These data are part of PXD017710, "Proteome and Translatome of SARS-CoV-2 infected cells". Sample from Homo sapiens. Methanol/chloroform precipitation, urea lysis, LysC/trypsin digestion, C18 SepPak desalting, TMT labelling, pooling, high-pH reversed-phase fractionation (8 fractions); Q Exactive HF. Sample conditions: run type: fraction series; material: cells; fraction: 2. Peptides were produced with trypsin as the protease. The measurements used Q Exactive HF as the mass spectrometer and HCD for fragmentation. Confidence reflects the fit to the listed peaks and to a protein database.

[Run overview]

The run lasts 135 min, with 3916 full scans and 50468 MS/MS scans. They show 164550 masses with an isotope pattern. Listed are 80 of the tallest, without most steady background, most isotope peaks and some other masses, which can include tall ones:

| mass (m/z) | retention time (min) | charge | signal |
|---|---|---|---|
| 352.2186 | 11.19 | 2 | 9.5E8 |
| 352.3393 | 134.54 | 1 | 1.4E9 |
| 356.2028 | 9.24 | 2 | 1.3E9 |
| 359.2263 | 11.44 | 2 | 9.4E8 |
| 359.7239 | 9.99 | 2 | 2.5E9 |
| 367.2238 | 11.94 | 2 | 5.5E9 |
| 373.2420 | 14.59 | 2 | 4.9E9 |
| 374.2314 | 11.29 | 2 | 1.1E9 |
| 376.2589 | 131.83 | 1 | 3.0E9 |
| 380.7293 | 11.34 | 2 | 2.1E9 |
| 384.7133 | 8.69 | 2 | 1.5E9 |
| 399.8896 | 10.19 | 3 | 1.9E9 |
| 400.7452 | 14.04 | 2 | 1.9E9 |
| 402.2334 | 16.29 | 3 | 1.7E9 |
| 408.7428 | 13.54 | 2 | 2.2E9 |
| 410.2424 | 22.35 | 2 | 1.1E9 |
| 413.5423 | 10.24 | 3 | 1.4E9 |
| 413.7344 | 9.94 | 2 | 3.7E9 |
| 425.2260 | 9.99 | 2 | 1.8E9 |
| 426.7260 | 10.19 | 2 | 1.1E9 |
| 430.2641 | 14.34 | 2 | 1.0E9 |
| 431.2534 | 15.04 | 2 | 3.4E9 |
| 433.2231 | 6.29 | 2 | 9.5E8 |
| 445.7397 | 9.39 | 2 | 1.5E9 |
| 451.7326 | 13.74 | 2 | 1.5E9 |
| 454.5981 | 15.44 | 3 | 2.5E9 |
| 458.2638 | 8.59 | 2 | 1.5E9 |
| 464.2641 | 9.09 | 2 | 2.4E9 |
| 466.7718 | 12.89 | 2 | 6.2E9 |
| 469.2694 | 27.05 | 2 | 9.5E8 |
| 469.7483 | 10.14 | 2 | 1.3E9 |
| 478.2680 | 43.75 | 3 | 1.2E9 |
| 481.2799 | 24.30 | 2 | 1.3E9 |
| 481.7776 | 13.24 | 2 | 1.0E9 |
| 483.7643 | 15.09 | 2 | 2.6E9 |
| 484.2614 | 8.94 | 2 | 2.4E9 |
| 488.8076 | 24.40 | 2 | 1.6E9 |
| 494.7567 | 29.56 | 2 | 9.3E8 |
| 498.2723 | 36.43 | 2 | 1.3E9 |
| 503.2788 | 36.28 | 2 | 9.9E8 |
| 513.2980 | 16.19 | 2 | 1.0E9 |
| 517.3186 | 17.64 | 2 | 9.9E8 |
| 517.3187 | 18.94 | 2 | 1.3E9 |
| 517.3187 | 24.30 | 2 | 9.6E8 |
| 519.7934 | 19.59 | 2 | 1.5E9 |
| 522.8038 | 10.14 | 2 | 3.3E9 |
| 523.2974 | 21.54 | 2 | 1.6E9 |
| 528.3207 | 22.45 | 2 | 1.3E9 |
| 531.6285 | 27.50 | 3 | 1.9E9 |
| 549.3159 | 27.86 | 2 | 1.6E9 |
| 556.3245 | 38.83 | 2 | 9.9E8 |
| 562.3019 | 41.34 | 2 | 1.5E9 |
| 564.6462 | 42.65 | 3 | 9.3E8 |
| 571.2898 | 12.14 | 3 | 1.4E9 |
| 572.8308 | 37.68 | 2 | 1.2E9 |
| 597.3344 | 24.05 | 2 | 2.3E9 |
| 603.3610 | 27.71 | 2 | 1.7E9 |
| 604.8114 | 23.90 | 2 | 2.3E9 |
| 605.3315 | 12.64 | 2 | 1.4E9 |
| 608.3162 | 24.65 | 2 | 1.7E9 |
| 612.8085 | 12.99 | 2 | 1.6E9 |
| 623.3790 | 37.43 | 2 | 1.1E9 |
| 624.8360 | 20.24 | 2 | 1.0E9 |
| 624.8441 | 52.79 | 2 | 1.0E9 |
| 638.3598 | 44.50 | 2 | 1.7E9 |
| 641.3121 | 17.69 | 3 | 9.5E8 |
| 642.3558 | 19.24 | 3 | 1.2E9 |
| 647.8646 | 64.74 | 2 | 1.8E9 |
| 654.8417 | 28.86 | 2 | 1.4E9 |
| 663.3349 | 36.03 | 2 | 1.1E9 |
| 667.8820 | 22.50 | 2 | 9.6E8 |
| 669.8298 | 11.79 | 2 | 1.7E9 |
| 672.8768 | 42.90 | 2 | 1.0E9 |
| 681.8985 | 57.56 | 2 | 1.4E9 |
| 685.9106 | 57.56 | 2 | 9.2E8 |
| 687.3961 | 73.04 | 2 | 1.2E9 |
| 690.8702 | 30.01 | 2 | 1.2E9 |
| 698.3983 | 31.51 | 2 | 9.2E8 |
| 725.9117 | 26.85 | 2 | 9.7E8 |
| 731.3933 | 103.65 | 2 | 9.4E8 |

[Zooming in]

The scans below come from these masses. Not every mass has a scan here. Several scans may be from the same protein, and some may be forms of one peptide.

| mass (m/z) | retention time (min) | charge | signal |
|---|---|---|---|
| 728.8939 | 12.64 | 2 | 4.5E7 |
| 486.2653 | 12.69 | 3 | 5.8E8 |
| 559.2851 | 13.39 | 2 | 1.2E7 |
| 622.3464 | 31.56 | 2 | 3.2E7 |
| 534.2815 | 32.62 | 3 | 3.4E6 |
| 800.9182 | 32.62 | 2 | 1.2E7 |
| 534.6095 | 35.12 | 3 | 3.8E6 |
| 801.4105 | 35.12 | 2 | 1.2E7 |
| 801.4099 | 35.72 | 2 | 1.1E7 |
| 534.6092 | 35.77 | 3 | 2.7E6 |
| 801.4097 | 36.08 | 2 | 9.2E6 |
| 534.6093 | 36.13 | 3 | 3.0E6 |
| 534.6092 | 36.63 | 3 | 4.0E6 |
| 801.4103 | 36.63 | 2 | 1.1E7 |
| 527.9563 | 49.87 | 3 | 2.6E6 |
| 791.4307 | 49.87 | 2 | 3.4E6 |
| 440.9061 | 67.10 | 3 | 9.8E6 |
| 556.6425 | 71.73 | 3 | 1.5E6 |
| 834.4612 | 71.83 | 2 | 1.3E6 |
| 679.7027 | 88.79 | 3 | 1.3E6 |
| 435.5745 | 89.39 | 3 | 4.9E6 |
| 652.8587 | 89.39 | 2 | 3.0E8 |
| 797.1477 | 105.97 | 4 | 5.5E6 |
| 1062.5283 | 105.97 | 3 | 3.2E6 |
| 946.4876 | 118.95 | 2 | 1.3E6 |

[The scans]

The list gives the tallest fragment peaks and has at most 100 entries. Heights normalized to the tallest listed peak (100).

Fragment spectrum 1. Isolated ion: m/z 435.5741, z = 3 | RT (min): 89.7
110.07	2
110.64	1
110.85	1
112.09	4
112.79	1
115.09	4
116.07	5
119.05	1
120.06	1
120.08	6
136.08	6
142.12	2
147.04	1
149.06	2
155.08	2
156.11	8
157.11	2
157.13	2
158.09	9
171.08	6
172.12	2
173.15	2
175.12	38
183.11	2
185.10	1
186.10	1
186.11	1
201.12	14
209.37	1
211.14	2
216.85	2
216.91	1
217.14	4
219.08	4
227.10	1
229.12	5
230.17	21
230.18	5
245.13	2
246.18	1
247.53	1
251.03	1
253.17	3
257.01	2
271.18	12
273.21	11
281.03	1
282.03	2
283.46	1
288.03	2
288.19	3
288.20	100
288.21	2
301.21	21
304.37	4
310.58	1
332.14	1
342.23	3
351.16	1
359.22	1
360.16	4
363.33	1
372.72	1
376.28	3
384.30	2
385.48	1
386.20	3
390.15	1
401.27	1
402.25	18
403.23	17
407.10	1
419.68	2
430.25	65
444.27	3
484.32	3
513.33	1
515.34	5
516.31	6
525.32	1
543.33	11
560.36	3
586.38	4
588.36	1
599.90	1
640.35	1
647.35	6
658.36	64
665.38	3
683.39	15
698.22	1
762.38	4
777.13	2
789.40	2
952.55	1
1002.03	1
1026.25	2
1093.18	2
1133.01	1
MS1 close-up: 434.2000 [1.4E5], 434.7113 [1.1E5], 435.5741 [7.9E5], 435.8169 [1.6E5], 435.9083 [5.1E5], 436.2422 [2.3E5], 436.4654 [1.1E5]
Possible sequences:
1) [TMT6plex]-AEIDMLDIR: near certain, 99%
From: Annexin A4 (ANXA4, P09525)
Peak annotations: 175.12 -> y1+; 288.20 -> y2+; 403.23 -> y3+; 516.31 -> y4+; 647.35 -> y5+; 762.38 -> y6+; 301.21 -> b1+; 430.25 -> b2+; 543.33 -> b3+; 658.36 -> b4+; 789.40 -> b5+; 157.11 -> y1-H2O+; 158.09 -> y1-NH3+; 271.18 -> y2-NH3+; 386.20 -> y3-NH3+; 525.32 -> b3-H2O+; 640.35 -> b4-H2O+; 273.21 -> a1+; 402.25 -> a2+; 515.34 -> a3+; 201.12 -> int ID-CO; 217.14 -> int ML-CO; 229.12 -> int ID; 245.13 -> int ML; 360.16 -> int IDM; 112.09 -> imm. R-NH3; 230.17 -> whole tag

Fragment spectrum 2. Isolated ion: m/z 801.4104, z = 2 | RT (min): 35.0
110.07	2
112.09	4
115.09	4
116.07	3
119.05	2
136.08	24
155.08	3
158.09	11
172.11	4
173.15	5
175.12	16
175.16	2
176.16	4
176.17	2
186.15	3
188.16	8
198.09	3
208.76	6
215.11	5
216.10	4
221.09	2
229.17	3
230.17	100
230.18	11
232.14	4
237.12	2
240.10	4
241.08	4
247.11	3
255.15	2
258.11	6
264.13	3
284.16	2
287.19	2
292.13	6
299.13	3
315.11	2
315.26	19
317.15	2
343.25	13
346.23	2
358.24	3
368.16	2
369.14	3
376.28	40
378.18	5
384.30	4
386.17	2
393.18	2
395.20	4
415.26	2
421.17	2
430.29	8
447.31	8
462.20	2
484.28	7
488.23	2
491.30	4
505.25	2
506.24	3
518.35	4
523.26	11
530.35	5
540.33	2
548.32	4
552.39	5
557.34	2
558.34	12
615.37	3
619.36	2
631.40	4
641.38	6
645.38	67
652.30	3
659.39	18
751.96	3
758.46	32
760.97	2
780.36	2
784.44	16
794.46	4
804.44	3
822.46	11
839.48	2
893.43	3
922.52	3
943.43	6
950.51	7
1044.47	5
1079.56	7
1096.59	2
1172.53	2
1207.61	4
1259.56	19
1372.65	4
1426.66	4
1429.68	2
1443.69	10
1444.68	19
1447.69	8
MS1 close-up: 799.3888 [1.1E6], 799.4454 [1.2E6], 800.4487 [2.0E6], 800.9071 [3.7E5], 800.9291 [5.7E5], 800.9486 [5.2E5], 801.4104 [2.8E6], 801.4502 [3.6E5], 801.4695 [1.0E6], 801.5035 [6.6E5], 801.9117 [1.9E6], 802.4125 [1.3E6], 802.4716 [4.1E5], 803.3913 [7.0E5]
Possible sequences:
1) [TMT6plex]-ISQTYQQ[Deamidated]QYGR: near certain, 99%
From: Annexin A4 (ANXA4, P09525)
Peak annotations: 175.12 -> y1+; 232.14 -> y2+; 395.20 -> y3+; 523.26 -> y4+; 652.30 -> y5+; 780.36 -> y6+; 943.43 -> y7+; 1044.47 -> y8+; 1172.53 -> y9+; 1259.56 -> y10+; 343.25 -> b1+; 430.29 -> b2+; 558.34 -> b3+; 659.39 -> b4+; 822.46 -> b5+; 950.51 -> b6+; 1079.56 -> b7+; 1207.61 -> b8+; 158.09 -> y1-NH3+; 215.11 -> y2-NH3+; 378.18 -> y3-NH3+; 505.25 -> y4-H2O+; 506.24 -> y4-NH3+; 540.33 -> b3-H2O+; 641.38 -> b4-H2O+; 804.44 -> b5-H2O+; 315.26 -> a1+; 530.35 -> a3+; 631.40 -> a4+; 794.46 -> a5+; 922.52 -> a6+; 299.13 -> int SQT-H2O; 317.15 -> int SQT; 386.17 -> int QQ[Deamidated]Q; 393.18 -> int QTY; 421.17 -> int YQQ[Deamidated]; 112.09 -> imm. R-NH3; 136.08 -> imm. Y; 230.17 -> whole tag

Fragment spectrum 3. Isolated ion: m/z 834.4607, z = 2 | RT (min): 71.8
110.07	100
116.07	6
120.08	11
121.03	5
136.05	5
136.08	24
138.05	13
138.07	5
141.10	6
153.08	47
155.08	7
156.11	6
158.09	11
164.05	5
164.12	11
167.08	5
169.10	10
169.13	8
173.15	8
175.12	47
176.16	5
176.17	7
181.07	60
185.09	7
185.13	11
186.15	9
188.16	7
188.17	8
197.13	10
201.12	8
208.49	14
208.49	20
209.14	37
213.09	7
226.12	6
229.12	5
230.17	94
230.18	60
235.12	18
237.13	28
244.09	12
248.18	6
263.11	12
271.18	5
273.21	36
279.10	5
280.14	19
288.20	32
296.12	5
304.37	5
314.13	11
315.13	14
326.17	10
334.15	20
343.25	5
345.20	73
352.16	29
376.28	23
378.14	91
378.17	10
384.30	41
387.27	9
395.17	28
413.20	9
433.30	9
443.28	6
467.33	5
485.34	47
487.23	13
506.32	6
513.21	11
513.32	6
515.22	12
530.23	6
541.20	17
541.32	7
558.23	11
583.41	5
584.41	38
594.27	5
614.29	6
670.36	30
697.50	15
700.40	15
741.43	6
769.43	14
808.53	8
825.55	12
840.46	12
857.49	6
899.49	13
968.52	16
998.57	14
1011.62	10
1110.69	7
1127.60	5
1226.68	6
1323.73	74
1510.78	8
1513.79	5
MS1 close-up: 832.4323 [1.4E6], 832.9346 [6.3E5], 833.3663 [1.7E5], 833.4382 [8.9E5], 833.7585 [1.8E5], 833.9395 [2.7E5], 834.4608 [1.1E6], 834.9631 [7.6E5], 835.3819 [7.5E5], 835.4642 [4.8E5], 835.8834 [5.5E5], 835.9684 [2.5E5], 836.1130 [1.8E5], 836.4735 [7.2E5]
Possible sequences:
1) [TMT6plex]-DPVEVAQPSEVLR: near certain, 99%
From: ETS-related transcription factor Elf-1 (ELF1, P32519)
Peak annotations: 175.12 -> y1+; 288.20 -> y2+; 387.27 -> y3+; 700.40 -> y6+; 899.49 -> y8+; 998.57 -> y9+; 1127.60 -> y10+; 1226.68 -> y11+; 1323.73 -> y12+; 345.20 -> b1+; 541.32 -> b3+; 670.36 -> b4+; 769.43 -> b5+; 840.46 -> b6+; 968.52 -> b7+; 158.09 -> y1-NH3+; 271.18 -> y2-NH3+; 513.32 -> a3+; 741.43 -> a5+; 296.12 -> int PSE-H2O; 314.13 -> int PSE; 326.17 -> int PVE; 413.20 -> int PSEV; 230.17 -> whole tag

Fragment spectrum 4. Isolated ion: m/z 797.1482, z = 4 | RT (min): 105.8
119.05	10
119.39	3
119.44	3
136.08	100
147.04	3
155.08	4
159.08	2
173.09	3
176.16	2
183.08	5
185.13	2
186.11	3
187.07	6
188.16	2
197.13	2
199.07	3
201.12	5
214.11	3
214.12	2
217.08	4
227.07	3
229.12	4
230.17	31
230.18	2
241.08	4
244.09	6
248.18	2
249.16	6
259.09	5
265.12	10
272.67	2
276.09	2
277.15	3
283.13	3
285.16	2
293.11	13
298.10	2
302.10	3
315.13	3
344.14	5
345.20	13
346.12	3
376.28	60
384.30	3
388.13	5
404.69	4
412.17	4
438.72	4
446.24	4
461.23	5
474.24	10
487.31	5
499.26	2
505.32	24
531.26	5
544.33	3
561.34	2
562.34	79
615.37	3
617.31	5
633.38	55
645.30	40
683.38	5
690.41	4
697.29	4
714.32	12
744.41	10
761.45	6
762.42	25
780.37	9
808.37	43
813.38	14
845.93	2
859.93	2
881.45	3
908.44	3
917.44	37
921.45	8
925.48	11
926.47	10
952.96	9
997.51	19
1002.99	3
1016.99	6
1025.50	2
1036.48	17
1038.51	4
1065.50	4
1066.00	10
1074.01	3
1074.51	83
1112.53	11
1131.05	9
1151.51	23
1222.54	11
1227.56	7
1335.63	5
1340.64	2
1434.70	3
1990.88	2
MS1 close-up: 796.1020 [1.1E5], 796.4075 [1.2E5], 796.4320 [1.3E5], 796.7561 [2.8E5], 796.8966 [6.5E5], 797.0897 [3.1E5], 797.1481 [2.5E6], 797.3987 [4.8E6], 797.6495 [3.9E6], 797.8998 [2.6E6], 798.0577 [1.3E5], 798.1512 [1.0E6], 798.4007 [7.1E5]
Possible sequences:
1) [TMT6plex]-DEGNYLDDALVRQDAQDLYEAGEK[TMT6plex]: near certain, 99%
From: Annexin A4 (ANXA4, P09525)
Peak annotations: 376.28 -> y1+; 505.32 -> y2+; 562.34 -> y3+; 633.38 -> y4+; 762.42 -> y5+; 925.48 -> y6+; 345.20 -> b1+; 474.24 -> b2+; 531.26 -> b3+; 645.30 -> b4+; 808.37 -> b5+; 921.45 -> b6+; 1036.48 -> b7+; 1151.51 -> b8+; 1222.54 -> b9+; 1335.63 -> b10+; 1434.70 -> b11+; 859.93 -> b13++; 917.44 -> b14++; 952.96 -> b15++; 1016.99 -> b16++; 1074.51 -> b17++; 1131.05 -> b18++; 487.31 -> y2-H2O+; 544.33 -> y3-H2O+; 272.67 -> y3-H2O++; 615.37 -> y4-H2O+; 744.41 -> y5-H2O+; 908.44 -> b14-H2O++; 1065.50 -> b17-H2O++; 1066.00 -> b17-NH3++; 446.24 -> a2+; 617.31 -> a4+; 780.37 -> a5+; 159.08 -> int EG-CO; 185.13 -> int AL; 187.07 -> int EG; 201.12 -> int LD-CO; 229.12 -> int LD; 244.09 -> int QD; 249.16 -> int YL-CO; 265.12 -> int YE-CO; 277.15 -> int YL; 293.11 -> int YE; 302.10 -> int DDA; 315.13 -> int QDA; 344.14 -> int LDD; 499.26 -> int VRQD; 136.08 -> imm. Y; 230.17 -> whole tag

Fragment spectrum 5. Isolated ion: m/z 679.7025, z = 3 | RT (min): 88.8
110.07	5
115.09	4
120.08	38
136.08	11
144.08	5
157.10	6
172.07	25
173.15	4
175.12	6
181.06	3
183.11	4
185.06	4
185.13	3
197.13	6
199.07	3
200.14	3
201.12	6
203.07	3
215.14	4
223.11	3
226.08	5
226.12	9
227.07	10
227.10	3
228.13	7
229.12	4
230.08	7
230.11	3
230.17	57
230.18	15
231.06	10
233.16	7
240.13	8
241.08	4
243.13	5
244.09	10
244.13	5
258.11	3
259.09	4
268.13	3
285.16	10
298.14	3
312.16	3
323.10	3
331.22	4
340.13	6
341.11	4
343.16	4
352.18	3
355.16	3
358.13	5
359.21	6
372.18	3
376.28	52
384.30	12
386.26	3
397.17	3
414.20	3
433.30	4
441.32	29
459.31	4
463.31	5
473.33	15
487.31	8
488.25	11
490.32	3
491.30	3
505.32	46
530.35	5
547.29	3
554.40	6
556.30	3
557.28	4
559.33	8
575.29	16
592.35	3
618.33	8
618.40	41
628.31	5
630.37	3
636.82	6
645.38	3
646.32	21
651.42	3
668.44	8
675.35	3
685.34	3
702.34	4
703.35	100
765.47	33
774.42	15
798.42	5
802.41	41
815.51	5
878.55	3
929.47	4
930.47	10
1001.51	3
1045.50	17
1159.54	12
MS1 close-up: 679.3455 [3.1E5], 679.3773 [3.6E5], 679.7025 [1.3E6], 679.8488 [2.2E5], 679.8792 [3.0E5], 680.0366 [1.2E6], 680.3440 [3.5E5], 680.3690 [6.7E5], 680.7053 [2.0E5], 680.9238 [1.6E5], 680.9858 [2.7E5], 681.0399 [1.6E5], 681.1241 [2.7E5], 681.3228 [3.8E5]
Possible sequences:
1) [TMT6plex]-EESAGVQDNLFLEK[TMT6plex]: near certain, 99%
From: Nuclear factor NF-kappa-B p105 subunit (NFKB1, P19838)
Peak annotations: 376.28 -> y1+; 505.32 -> y2+; 618.40 -> y3+; 765.47 -> y4+; 878.55 -> y5+; 359.21 -> b1+; 488.25 -> b2+; 575.29 -> b3+; 646.32 -> b4+; 703.35 -> b5+; 802.41 -> b6+; 930.47 -> b7+; 1045.50 -> b8+; 1159.54 -> b9+; 487.31 -> y2-H2O+; 557.28 -> b3-H2O+; 628.31 -> b4-H2O+; 685.34 -> b5-H2O+; 331.22 -> a1+; 547.29 -> a3+; 618.33 -> a4+; 675.35 -> a5+; 774.42 -> a6+; 157.10 -> int GV; 200.14 -> int VQ-CO; 215.14 -> int LE-CO; 228.13 -> int VQ; 230.08 -> int DN; 243.13 -> int LE; 244.09 -> int QD; 285.16 -> int GVQ; 343.16 -> int VQD; 358.13 -> int QDN; 120.08 -> imm. F; 230.17 -> whole tag

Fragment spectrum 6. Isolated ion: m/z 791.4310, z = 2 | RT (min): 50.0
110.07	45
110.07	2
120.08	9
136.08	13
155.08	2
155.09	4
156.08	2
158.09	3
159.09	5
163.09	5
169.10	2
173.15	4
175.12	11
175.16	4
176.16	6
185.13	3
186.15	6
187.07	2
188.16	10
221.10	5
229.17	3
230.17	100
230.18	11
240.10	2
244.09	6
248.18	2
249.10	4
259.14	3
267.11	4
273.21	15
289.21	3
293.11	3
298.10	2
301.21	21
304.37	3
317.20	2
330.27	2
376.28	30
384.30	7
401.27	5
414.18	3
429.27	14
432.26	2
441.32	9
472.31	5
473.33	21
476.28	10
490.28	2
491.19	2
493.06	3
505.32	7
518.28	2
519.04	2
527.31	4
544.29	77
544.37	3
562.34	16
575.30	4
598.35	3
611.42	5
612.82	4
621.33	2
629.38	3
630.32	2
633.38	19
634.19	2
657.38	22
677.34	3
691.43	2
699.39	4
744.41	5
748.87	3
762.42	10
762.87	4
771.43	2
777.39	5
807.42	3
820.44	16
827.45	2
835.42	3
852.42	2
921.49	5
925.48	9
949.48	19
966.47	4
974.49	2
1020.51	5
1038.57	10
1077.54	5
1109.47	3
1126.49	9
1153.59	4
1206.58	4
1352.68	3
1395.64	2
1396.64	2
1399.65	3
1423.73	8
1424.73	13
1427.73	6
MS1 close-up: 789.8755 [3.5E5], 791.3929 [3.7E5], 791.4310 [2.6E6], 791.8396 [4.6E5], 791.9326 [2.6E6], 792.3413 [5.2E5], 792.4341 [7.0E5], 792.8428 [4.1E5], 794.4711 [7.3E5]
Against scan 4, this peptide measures about 1603.72 Da lighter. Shared peaks include scan 4's y1+, y2+, y3+, y4+, y5+ and y6+.
Possible sequences:
1) [TMT6plex]-AQDLYEAGEK[TMT6plex]: near certain, 99%
From: Annexin A4 (ANXA4, P09525)
Peak annotations: 376.28 -> y1+; 505.32 -> y2+; 562.34 -> y3+; 633.38 -> y4+; 762.42 -> y5+; 925.48 -> y6+; 1038.57 -> y7+; 1153.59 -> y8+; 301.21 -> b1+; 429.27 -> b2+; 544.29 -> b3+; 657.38 -> b4+; 820.44 -> b5+; 949.48 -> b6+; 1020.51 -> b7+; 1077.54 -> b8+; 1206.58 -> b9+; 744.41 -> y5-H2O+; 273.21 -> a1+; 401.27 -> a2+; 629.38 -> a4+; 921.49 -> a6+; 187.07 -> int GE; 244.09 -> int QD; 293.11 -> int YE; 136.08 -> imm. Y; 230.17 -> whole tag

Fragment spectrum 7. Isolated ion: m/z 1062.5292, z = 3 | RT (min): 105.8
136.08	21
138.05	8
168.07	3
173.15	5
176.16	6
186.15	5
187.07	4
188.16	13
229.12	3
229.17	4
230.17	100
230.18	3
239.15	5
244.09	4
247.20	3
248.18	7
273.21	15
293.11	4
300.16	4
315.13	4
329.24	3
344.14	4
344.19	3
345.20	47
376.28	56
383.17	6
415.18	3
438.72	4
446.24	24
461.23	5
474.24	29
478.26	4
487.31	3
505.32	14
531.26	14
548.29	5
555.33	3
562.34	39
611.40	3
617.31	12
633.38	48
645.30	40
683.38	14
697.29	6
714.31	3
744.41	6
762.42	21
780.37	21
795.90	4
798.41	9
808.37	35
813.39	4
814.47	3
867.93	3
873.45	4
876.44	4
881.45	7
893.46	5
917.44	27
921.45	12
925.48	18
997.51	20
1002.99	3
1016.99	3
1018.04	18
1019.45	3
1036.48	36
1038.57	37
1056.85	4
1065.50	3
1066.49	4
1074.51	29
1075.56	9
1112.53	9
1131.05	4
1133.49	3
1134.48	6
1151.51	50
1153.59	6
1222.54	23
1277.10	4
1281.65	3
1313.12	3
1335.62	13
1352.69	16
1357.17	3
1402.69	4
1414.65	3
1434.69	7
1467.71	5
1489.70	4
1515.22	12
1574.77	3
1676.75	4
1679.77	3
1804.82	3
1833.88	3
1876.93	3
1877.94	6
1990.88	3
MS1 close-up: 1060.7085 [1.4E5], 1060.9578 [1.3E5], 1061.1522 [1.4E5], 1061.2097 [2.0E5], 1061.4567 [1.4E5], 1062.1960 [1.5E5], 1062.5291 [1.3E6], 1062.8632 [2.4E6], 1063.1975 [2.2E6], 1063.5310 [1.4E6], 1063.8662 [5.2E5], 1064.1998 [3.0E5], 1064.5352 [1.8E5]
The same neutral mass as scan 4, in a different charge state and at about the same time. Recurring here: scan 4's b17++, b18++, y1+, y2+, y3+, y4+, y5+ and y6+.
Possible sequences:
1) [TMT6plex]-DEGNYLDDALVRQDAQDLYEAGEK[TMT6plex]: near certain, 99%
From: Annexin A4 (ANXA4, P09525)
Peak annotations: 376.28 -> y1+; 505.32 -> y2+; 562.34 -> y3+; 633.38 -> y4+; 762.42 -> y5+; 925.48 -> y6+; 1038.57 -> y7+; 1153.59 -> y8+; 1281.65 -> y9+; 1352.69 -> y10+; 1467.71 -> y11+; 876.44 -> y13++; 1018.04 -> y16++; 345.20 -> b1+; 474.24 -> b2+; 531.26 -> b3+; 645.30 -> b4+; 808.37 -> b5+; 921.45 -> b6+; 1036.48 -> b7+; 1151.51 -> b8+; 1222.54 -> b9+; 1335.62 -> b10+; 1434.69 -> b11+; 795.90 -> b12++; 1833.88 -> b14+; 917.44 -> b14++; 1016.99 -> b16++; 1074.51 -> b17++; 1131.05 -> b18++; 1277.10 -> b20++; 487.31 -> y2-H2O+; 744.41 -> y5-H2O+; 867.93 -> y13-NH3++; 1019.45 -> b7-NH3+; 1133.49 -> b8-H2O+; 1134.48 -> b8-NH3+; 1065.50 -> b17-H2O++; 446.24 -> a2+; 617.31 -> a4+; 780.37 -> a5+; 893.46 -> a6+; 1056.85 -> precursor-NH3+++; 187.07 -> int EG; 229.12 -> int LD; 244.09 -> int QD; 293.11 -> int YE; 300.16 -> int DAL; 315.13 -> int QDA; 344.14 -> int LDD; 415.18 -> int LDDA; 136.08 -> imm. Y; 230.17 -> whole tag

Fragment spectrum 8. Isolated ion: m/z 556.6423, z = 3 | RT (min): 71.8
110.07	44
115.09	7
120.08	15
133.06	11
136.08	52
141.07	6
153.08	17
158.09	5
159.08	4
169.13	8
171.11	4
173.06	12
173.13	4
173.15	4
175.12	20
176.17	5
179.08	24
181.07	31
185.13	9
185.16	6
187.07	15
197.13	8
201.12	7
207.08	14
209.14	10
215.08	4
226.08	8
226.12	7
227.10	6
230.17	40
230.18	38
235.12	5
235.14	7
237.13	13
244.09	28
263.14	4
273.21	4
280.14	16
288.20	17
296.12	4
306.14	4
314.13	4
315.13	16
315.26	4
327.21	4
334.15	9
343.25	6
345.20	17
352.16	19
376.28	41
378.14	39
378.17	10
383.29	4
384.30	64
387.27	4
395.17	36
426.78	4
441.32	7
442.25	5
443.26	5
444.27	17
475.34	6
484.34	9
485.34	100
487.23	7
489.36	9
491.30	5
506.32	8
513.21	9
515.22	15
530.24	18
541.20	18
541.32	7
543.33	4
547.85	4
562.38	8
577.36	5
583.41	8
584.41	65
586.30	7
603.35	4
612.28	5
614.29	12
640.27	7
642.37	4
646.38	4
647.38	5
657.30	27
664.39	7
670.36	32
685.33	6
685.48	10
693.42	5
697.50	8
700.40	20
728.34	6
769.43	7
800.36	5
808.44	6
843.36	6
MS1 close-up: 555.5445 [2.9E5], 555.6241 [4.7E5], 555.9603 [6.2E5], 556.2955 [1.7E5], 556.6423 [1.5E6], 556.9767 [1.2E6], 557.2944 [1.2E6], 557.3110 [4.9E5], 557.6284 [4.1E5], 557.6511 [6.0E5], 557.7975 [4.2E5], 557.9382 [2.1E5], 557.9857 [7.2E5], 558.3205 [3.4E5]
The same neutral mass as scan 3, in a different charge state and at about the same time. Recurring here: that scan's b1+, b3+, b4+, b5+, y1+, y2+, y3+ and y6+.
Possible sequences:
1) [TMT6plex]-DPVEVAQPSEVLR: very likely, 90%
From: ETS-related transcription factor Elf-1 (ELF1, P32519)
Peak annotations: 175.12 -> y1+; 288.20 -> y2+; 387.27 -> y3+; 603.35 -> y5+; 700.40 -> y6+; 345.20 -> b1+; 442.25 -> b2+; 541.32 -> b3+; 670.36 -> b4+; 769.43 -> b5+; 158.09 -> y1-NH3+; 642.37 -> a4+; 230.17 -> whole tag

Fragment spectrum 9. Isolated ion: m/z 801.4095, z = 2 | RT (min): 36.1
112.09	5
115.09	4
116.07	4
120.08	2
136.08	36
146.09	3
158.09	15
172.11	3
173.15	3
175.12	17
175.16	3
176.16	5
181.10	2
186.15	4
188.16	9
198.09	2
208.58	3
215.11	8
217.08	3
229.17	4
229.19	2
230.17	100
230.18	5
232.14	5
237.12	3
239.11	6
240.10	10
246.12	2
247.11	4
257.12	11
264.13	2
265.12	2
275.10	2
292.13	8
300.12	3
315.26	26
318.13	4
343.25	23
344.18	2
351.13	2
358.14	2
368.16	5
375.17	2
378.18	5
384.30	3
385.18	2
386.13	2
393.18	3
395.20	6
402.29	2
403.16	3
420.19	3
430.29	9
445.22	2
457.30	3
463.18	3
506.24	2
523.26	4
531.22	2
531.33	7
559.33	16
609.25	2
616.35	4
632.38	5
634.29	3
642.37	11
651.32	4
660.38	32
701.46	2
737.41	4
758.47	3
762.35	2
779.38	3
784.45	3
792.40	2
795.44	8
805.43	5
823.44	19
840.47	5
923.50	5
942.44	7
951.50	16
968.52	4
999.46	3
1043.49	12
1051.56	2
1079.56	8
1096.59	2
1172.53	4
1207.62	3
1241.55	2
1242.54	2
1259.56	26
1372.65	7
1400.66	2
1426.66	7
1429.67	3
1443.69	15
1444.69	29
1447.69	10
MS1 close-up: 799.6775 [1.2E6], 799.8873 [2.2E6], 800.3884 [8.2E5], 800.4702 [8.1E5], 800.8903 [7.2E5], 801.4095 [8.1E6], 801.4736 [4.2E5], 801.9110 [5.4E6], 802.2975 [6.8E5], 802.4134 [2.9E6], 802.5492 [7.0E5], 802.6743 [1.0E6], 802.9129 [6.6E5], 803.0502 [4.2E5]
The same precursor as scan 2. A modification may sit on another residue here, which would move the fragments between the two sites. Shared peaks include scan 2's b7+, b8+, y1+, y2+, y3+, y4+, y9+ and y10+.
Possible sequences:
1) [TMT6plex]-ISQ[Deamidated]TYQQQYGR: near certain, 99%
From: Annexin A4 (ANXA4, P09525)
Peak annotations: 175.12 -> y1+; 232.14 -> y2+; 395.20 -> y3+; 523.26 -> y4+; 651.32 -> y5+; 779.38 -> y6+; 942.44 -> y7+; 1043.49 -> y8+; 1172.53 -> y9+; 1259.56 -> y10+; 343.25 -> b1+; 430.29 -> b2+; 559.33 -> b3+; 660.38 -> b4+; 823.44 -> b5+; 951.50 -> b6+; 1079.56 -> b7+; 1207.62 -> b8+; 158.09 -> y1-NH3+; 215.11 -> y2-NH3+; 378.18 -> y3-NH3+; 506.24 -> y4-NH3+; 634.29 -> y5-NH3+; 762.35 -> y6-NH3+; 1241.55 -> y10-H2O+; 1242.54 -> y10-NH3+; 642.37 -> b4-H2O+; 805.43 -> b5-H2O+; 315.26 -> a1+; 402.29 -> a2+; 531.33 -> a3+; 632.38 -> a4+; 795.44 -> a5+; 923.50 -> a6+; 1051.56 -> a7+; 792.40 -> precursor-H2O++; 217.08 -> int SQ[Deamidated]; 237.12 -> int TY-CO; 247.11 -> int TY-H2O; 257.12 -> int QQ; 264.13 -> int YQ-CO; 265.12 -> int TY; 292.13 -> int YQ; 300.12 -> int SQ[Deamidated]T-H2O; 318.13 -> int SQ[Deamidated]T; 375.17 -> int TYQ-H2O; 385.18 -> int QQQ; 393.18 -> int TYQ; 420.19 -> int YQQ; 112.09 -> imm. R-NH3; 136.08 -> imm. Y; 230.17 -> whole tag

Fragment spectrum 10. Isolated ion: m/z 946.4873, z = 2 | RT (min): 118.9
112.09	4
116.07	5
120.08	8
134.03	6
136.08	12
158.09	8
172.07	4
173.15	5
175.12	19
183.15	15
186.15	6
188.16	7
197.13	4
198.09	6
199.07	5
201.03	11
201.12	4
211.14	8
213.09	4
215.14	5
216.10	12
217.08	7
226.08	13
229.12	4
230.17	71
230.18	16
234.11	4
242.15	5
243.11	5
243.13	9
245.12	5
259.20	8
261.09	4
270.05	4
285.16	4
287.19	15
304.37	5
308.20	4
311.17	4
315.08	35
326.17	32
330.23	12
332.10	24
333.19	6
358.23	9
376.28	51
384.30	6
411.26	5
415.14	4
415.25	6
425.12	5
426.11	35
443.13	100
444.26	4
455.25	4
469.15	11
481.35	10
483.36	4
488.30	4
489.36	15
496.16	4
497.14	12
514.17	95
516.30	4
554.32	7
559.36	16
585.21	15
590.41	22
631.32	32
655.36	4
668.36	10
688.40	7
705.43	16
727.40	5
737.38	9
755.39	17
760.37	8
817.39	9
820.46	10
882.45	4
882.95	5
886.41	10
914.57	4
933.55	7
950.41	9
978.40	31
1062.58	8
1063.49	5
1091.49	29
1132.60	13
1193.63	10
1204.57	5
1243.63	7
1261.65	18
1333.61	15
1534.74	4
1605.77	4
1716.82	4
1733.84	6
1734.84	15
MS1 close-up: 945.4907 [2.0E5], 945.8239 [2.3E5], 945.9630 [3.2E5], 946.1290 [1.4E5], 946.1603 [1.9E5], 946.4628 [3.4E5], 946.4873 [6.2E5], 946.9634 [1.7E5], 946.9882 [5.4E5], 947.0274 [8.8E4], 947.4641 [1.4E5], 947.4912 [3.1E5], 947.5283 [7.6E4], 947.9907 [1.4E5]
Possible sequences: not identified

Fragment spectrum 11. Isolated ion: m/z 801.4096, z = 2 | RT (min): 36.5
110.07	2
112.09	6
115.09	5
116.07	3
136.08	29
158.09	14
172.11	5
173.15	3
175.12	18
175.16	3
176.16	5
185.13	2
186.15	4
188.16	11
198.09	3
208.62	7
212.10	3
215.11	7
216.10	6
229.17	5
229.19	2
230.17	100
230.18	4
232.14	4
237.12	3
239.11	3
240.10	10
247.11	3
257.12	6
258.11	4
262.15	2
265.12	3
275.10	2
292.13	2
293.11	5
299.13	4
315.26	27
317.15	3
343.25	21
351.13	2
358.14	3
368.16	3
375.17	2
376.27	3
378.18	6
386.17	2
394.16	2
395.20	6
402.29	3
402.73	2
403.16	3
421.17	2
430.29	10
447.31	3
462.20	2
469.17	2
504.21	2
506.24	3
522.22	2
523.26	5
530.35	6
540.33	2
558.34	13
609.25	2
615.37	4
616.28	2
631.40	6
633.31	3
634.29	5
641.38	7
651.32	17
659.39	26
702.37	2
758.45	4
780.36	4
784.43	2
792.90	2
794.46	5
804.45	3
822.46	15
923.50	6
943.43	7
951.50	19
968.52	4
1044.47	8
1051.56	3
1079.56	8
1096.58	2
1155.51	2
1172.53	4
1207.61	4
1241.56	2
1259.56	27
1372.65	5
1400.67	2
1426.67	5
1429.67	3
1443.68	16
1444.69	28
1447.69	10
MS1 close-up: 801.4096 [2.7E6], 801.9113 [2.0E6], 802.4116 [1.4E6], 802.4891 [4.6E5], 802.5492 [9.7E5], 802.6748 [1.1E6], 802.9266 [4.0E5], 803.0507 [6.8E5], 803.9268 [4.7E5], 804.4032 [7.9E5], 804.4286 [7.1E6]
The same precursor as scan 9 and at about the same time. A modification may sit on another residue here, which would move the fragments between the two sites. Recurring here: scan 9's b8+, y1+, y2+, y3+, y4+, y5+, y9+ and y10+.
Possible sequences:
1) [TMT6plex]-ISQTYQ[Deamidated]QQYGR: near certain, 99%
From: Annexin A4 (ANXA4, P09525)
Peak annotations: 175.12 -> y1+; 232.14 -> y2+; 395.20 -> y3+; 523.26 -> y4+; 651.32 -> y5+; 780.36 -> y6+; 943.43 -> y7+; 1044.47 -> y8+; 1172.53 -> y9+; 1259.56 -> y10+; 343.25 -> b1+; 430.29 -> b2+; 558.34 -> b3+; 659.39 -> b4+; 822.46 -> b5+; 951.50 -> b6+; 1079.56 -> b7+; 1207.61 -> b8+; 158.09 -> y1-NH3+; 215.11 -> y2-NH3+; 378.18 -> y3-NH3+; 506.24 -> y4-NH3+; 634.29 -> y5-NH3+; 1155.51 -> y9-NH3+; 1241.56 -> y10-H2O+; 540.33 -> b3-H2O+; 641.38 -> b4-H2O+; 804.45 -> b5-H2O+; 315.26 -> a1+; 402.29 -> a2+; 530.35 -> a3+; 631.40 -> a4+; 794.46 -> a5+; 923.50 -> a6+; 1051.56 -> a7+; 792.90 -> precursor-NH3++; 198.09 -> int SQ-H2O; 216.10 -> int SQ; 237.12 -> int TY-CO; 247.11 -> int TY-H2O; 257.12 -> int QQ; 258.11 -> int Q[Deamidated]Q; 265.12 -> int TY; 292.13 -> int QY; 293.11 -> int YQ[Deamidated]; 299.13 -> int SQT-H2O; 317.15 -> int SQT; 386.17 -> int Q[Deamidated]QQ; 394.16 -> int TYQ[Deamidated]; 421.17 -> int YQ[Deamidated]Q; 522.22 -> int QTYQ[Deamidated]; 112.09 -> imm. R-NH3; 136.08 -> imm. Y; 230.17 -> whole tag

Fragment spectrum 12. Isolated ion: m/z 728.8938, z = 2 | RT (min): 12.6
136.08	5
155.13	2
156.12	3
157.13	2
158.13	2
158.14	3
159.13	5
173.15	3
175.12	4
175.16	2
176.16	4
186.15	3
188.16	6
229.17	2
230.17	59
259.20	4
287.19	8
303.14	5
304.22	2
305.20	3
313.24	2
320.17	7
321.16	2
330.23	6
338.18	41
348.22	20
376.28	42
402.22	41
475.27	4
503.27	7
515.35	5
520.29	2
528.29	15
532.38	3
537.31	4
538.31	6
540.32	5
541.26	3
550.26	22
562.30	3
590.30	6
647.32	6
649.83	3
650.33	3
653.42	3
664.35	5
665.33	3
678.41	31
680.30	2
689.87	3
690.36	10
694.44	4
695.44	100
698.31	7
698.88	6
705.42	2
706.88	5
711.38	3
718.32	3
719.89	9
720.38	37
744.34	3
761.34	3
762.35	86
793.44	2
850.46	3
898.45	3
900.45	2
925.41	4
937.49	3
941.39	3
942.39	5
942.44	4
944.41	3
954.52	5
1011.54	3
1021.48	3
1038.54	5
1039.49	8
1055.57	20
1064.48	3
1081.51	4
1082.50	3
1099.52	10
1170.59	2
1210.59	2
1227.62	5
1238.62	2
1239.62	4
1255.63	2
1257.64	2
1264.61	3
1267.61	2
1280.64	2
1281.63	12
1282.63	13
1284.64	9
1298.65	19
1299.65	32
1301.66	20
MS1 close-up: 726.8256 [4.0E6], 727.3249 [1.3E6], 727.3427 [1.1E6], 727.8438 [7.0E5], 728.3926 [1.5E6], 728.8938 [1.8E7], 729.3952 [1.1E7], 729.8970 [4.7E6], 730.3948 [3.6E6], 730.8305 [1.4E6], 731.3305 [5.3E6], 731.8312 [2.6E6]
Possible sequences:
1) [TMT6plex]-GDTSGDYRK[TMT6plex]: near certain, 99%
From: Annexin A4 (ANXA4, P09525) (or a close relative)
Peak annotations: 376.28 -> y1+; 532.38 -> y2+; 695.44 -> y3+; 954.52 -> y6+; 1055.57 -> y7+; 528.29 -> y7++; 1170.59 -> y8+; 287.19 -> b1+; 402.22 -> b2+; 503.27 -> b3+; 590.30 -> b4+; 647.32 -> b5+; 762.35 -> b6+; 925.41 -> b7+; 1081.51 -> b8+; 541.26 -> b8++; 515.35 -> y2-NH3+; 678.41 -> y3-NH3+; 793.44 -> y4-NH3+; 850.46 -> y5-NH3+; 937.49 -> y6-NH3+; 1038.54 -> y7-NH3+; 744.34 -> b6-H2O+; 1064.48 -> b8-NH3+; 259.20 -> a1+; 475.27 -> a3+; 562.30 -> a4+; 719.89 -> precursor-H2O++; 720.38 -> precursor-NH3++; 320.17 -> int YR; 136.08 -> imm. Y; 230.17 -> whole tag

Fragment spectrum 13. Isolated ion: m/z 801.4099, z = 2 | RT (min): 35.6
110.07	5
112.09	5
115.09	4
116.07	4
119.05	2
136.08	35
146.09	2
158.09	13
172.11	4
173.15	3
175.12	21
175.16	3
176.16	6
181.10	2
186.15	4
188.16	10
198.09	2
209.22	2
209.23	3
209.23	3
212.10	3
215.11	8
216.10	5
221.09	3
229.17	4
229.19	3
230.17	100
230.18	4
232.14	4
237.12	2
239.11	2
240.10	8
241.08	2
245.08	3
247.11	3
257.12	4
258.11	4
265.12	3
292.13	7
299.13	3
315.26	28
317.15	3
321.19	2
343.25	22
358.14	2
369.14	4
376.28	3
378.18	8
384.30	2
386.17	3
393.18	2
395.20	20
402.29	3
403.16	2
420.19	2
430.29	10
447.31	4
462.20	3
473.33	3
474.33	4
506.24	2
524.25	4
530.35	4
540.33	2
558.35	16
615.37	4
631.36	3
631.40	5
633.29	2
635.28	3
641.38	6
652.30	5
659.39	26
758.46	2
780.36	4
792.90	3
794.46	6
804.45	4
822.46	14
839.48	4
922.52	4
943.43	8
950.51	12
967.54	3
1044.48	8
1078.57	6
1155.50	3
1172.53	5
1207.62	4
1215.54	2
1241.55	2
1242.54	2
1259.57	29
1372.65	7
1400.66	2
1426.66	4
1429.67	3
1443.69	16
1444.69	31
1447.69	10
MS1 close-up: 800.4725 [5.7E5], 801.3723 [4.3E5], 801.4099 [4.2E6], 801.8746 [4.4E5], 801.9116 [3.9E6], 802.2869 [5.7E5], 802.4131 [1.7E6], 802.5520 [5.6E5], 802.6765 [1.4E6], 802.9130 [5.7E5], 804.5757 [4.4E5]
Same precursor as scan 11. A modification may sit on another residue here, which would move the fragments between the two sites. Recurring here: scan 11's y1+, y2+, y3+, y6+, y7+, y8+, y9+ and y10+.
Possible sequences:
1) [TMT6plex]-ISQTYQQQ[Deamidated]YGR: near certain, 99%
From: Annexin A4 (ANXA4, P09525)
Peak annotations: 175.12 -> y1+; 232.14 -> y2+; 395.20 -> y3+; 524.25 -> y4+; 652.30 -> y5+; 780.36 -> y6+; 943.43 -> y7+; 1044.48 -> y8+; 1172.53 -> y9+; 1259.57 -> y10+; 343.25 -> b1+; 430.29 -> b2+; 558.35 -> b3+; 659.39 -> b4+; 822.46 -> b5+; 950.51 -> b6+; 1078.57 -> b7+; 1207.62 -> b8+; 158.09 -> y1-NH3+; 215.11 -> y2-NH3+; 378.18 -> y3-NH3+; 506.24 -> y4-H2O+; 635.28 -> y5-NH3+; 1155.50 -> y9-NH3+; 1241.55 -> y10-H2O+; 1242.54 -> y10-NH3+; 540.33 -> b3-H2O+; 641.38 -> b4-H2O+; 804.45 -> b5-H2O+; 315.26 -> a1+; 402.29 -> a2+; 530.35 -> a3+; 631.40 -> a4+; 794.46 -> a5+; 922.52 -> a6+; 792.90 -> precursor-NH3++; 198.09 -> int SQ-H2O; 216.10 -> int SQ; 221.09 -> int YG; 237.12 -> int TY-CO; 247.11 -> int TY-H2O; 257.12 -> int QQ; 258.11 -> int QQ[Deamidated]; 265.12 -> int TY; 292.13 -> int YQ; 299.13 -> int SQT-H2O; 317.15 -> int SQT; 386.17 -> int QQQ[Deamidated]; 393.18 -> int QTY; 420.19 -> int YQQ; 112.09 -> imm. R-NH3; 136.08 -> imm. Y; 230.17 -> whole tag

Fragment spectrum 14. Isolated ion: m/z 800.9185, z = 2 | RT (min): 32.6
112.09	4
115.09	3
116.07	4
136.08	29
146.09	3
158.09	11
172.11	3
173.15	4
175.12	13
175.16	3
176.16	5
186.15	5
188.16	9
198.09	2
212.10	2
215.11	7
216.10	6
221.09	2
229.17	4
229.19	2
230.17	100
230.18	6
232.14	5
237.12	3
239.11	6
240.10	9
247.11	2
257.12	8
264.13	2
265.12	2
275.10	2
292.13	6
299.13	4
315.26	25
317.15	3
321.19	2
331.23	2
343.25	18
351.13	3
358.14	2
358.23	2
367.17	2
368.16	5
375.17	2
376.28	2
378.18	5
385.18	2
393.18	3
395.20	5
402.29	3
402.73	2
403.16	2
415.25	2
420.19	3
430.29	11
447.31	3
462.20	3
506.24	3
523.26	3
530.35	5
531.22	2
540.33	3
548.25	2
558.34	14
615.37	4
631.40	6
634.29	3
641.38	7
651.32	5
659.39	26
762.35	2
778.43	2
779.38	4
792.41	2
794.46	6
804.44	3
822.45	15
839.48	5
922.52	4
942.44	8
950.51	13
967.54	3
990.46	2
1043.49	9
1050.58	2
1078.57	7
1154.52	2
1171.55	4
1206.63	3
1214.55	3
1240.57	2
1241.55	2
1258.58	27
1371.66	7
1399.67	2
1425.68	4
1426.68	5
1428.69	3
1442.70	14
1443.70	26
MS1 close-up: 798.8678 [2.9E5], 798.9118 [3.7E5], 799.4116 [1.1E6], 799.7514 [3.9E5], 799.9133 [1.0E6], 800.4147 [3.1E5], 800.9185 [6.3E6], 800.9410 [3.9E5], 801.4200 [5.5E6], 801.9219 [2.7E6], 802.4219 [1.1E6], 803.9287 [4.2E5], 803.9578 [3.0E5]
Against scan 9, the neutral mass is about 0.98 Da lighter. The peaks in common include scan 9's y1+, y2+, y3+, y4+, y5+, y6+, y7+ and y8+. Moved by the same mass: that scan's b3+ to 558.34, b4+ to 659.39, b5+ to 822.45, b6+ to 950.51, b7+ to 1078.57.
Possible sequences:
1) [TMT6plex]-ISQTYQQQYGR: near certain, 99%
From: Annexin A4 (ANXA4, P09525)
Peak annotations: 175.12 -> y1+; 232.14 -> y2+; 395.20 -> y3+; 523.26 -> y4+; 651.32 -> y5+; 779.38 -> y6+; 942.44 -> y7+; 1043.49 -> y8+; 1171.55 -> y9+; 1258.58 -> y10+; 343.25 -> b1+; 430.29 -> b2+; 558.34 -> b3+; 659.39 -> b4+; 822.45 -> b5+; 950.51 -> b6+; 1078.57 -> b7+; 1206.63 -> b8+; 158.09 -> y1-NH3+; 215.11 -> y2-NH3+; 378.18 -> y3-NH3+; 506.24 -> y4-NH3+; 634.29 -> y5-NH3+; 762.35 -> y6-NH3+; 1154.52 -> y9-NH3+; 1240.57 -> y10-H2O+; 1241.55 -> y10-NH3+; 540.33 -> b3-H2O+; 641.38 -> b4-H2O+; 804.44 -> b5-H2O+; 315.26 -> a1+; 402.29 -> a2+; 530.35 -> a3+; 631.40 -> a4+; 794.46 -> a5+; 922.52 -> a6+; 1050.58 -> a7+; 792.41 -> precursor-NH3++; 198.09 -> int SQ-H2O; 216.10 -> int SQ; 221.09 -> int YG; 237.12 -> int TY-CO; 247.11 -> int TY-H2O; 257.12 -> int QQ; 264.13 -> int YQ-CO; 265.12 -> int TY; 292.13 -> int YQ; 299.13 -> int SQT-H2O; 317.15 -> int SQT; 375.17 -> int QTY-H2O; 385.18 -> int QQQ; 393.18 -> int QTY; 420.19 -> int YQQ; 548.25 -> int YQQQ; 112.09 -> imm. R-NH3; 136.08 -> imm. Y; 230.17 -> whole tag

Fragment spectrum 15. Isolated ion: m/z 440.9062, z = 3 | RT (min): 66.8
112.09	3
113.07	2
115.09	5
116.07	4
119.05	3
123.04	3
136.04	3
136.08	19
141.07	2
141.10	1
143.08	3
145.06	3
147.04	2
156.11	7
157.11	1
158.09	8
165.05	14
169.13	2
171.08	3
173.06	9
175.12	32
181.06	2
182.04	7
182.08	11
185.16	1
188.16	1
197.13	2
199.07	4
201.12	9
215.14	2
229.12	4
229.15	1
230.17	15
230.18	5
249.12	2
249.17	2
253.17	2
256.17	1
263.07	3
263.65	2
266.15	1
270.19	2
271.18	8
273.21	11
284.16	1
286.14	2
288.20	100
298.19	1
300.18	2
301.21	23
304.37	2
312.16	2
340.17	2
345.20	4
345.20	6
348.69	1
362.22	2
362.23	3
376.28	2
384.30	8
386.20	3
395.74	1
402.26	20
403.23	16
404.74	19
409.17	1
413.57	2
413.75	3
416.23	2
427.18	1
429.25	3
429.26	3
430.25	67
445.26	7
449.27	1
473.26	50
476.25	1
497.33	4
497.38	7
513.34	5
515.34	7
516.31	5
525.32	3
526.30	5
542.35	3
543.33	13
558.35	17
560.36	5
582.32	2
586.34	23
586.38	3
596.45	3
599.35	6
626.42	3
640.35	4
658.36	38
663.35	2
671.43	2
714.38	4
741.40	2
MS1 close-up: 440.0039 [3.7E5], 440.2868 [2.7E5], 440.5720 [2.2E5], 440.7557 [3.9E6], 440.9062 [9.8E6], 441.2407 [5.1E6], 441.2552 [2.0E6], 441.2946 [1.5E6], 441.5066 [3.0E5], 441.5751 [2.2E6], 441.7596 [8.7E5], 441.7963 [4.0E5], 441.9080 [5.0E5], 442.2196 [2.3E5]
Against scan 1, this peptide measures about 16.00 Da heavier. Shared peaks include that scan's b1+, b2+, b3+, b4+, y1+, y2+, y3+ and y4+. Moved by the same mass: that scan's y5+ to 663.35.
Possible sequences:
1) [TMT6plex]-AEIDM[Oxidation]LDIR: near certain, 99%
From: Annexin A4 (ANXA4, P09525)
Peak annotations: 175.12 -> y1+; 288.20 -> y2+; 403.23 -> y3+; 516.31 -> y4+; 663.35 -> y5+; 301.21 -> b1+; 430.25 -> b2+; 543.33 -> b3+; 658.36 -> b4+; 157.11 -> y1-H2O+; 158.09 -> y1-NH3+; 270.19 -> y2-H2O+; 271.18 -> y2-NH3+; 386.20 -> y3-NH3+; 599.35 -> y5-CH4SO+; 714.38 -> y6-CH4SO+; 525.32 -> b3-H2O+; 640.35 -> b4-H2O+; 741.40 -> b5-CH4SO+; 273.21 -> a1+; 402.26 -> a2+; 515.34 -> a3+; 201.12 -> int ID-CO; 229.12 -> int ID; 263.07 -> int DM[Oxidation]; 112.09 -> imm. R-NH3; 230.17 -> whole tag

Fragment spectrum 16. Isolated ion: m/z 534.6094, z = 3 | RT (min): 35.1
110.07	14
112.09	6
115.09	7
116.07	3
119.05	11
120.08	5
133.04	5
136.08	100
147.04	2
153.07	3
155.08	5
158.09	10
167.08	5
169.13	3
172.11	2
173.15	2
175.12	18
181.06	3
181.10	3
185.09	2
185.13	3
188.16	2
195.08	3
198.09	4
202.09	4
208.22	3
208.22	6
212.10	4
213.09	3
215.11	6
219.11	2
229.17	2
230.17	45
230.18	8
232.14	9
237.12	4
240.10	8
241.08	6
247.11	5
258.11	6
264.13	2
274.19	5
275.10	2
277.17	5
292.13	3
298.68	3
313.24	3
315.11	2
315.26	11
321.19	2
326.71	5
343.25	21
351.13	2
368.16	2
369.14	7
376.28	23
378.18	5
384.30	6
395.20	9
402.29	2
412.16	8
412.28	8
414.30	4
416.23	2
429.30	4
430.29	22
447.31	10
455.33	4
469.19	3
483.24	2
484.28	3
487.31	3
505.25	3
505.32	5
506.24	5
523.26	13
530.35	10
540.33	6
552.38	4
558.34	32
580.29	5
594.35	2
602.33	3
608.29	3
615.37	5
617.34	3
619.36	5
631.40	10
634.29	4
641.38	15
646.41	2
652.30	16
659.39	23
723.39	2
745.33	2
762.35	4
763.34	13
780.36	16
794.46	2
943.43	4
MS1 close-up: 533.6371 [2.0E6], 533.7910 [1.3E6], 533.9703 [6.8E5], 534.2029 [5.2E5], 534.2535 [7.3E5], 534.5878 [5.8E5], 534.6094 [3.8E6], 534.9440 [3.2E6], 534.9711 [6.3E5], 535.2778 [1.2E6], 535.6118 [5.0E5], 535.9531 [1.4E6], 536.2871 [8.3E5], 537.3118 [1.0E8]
The same neutral mass as scan 2, in a different charge state and at about the same time. The peaks in common include scan 2's b4+, y1+, y2+, y3+, y4+, y5+, y6+ and y7+.
Possible sequences:
1) [TMT6plex]-ISQTYQQ[Deamidated]QYGR: near certain, 99%
From: Annexin A4 (ANXA4, P09525)
Peak annotations: 175.12 -> y1+; 232.14 -> y2+; 395.20 -> y3+; 523.26 -> y4+; 652.30 -> y5+; 780.36 -> y6+; 943.43 -> y7+; 343.25 -> b1+; 430.29 -> b2+; 558.34 -> b3+; 659.39 -> b4+; 158.09 -> y1-NH3+; 215.11 -> y2-NH3+; 378.18 -> y3-NH3+; 505.25 -> y4-H2O+; 506.24 -> y4-NH3+; 763.34 -> y6-NH3+; 412.28 -> b2-H2O+; 540.33 -> b3-H2O+; 641.38 -> b4-H2O+; 315.26 -> a1+; 402.29 -> a2+; 530.35 -> a3+; 631.40 -> a4+; 258.11 -> int QQ[Deamidated]; 264.13 -> int YQ-CO; 292.13 -> int YQ; 112.09 -> imm. R-NH3; 136.08 -> imm. Y; 230.17 -> whole tag

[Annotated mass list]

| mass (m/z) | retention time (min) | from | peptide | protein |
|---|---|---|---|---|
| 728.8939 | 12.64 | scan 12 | [TMT6plex]-GDTSGDYRK[TMT6plex] | ANXA4 (or a close relative) |
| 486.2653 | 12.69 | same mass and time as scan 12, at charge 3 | [TMT6plex]-GDTSGDYRK[TMT6plex] | ANXA4 (or a close relative) |
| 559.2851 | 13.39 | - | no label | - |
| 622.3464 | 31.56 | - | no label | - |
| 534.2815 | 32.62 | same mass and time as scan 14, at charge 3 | [TMT6plex]-ISQTYQQQYGR | ANXA4 |
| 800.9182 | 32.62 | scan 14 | [TMT6plex]-ISQTYQQQYGR | ANXA4 |
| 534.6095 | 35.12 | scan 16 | [TMT6plex]-ISQTYQQ[Deamidated]QYGR | ANXA4 |
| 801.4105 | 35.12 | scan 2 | [TMT6plex]-ISQTYQQ[Deamidated]QYGR | ANXA4 |
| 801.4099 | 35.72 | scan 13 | [TMT6plex]-ISQTYQQQ[Deamidated]YGR | ANXA4 |
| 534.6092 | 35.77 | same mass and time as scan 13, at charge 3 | [TMT6plex]-ISQTYQQQ[Deamidated]YGR | ANXA4 |
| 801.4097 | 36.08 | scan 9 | [TMT6plex]-ISQ[Deamidated]TYQQQYGR | ANXA4 |
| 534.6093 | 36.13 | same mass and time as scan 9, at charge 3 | [TMT6plex]-ISQ[Deamidated]TYQQQYGR | ANXA4 |
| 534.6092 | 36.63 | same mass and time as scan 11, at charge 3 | [TMT6plex]-ISQTYQ[Deamidated]QQYGR | ANXA4 |
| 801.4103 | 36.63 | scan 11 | [TMT6plex]-ISQTYQ[Deamidated]QQYGR | ANXA4 |
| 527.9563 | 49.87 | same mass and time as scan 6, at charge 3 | [TMT6plex]-AQDLYEAGEK[TMT6plex] | ANXA4 |
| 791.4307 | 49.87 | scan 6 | [TMT6plex]-AQDLYEAGEK[TMT6plex] | ANXA4 |
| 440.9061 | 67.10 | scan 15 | [TMT6plex]-AEIDM[Oxidation]LDIR | ANXA4 |
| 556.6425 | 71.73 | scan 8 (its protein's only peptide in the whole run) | [TMT6plex]-DPVEVAQPSEVLR | ELF1 (rests on one peptide) |
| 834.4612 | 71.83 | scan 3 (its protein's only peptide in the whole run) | [TMT6plex]-DPVEVAQPSEVLR | ELF1 (rests on one peptide) |
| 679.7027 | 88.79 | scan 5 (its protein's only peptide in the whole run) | [TMT6plex]-EESAGVQDNLFLEK[TMT6plex] | NFKB1 (rests on one peptide) |
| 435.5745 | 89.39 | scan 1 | [TMT6plex]-AEIDMLDIR | ANXA4 |
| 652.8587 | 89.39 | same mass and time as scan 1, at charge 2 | [TMT6plex]-AEIDMLDIR | ANXA4 |
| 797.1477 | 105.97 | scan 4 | [TMT6plex]-DEGNYLDDALVRQDAQDLYEAGEK[TMT6plex] | ANXA4 |
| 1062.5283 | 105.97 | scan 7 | [TMT6plex]-DEGNYLDDALVRQDAQDLYEAGEK[TMT6plex] | ANXA4 |
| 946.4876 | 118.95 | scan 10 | no label | - |

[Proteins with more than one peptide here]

- Scans 1, 2, 4, 6, 7, 9, 11, 12, 13, 14, 15 and 16: 5 peptides of Annexin A4 (ANXA4, P09525). These scans cover residues 124-134, 161-184, 276-284 and 301-309 of its 319 residues. 1 of the peptides could also come from a close relative.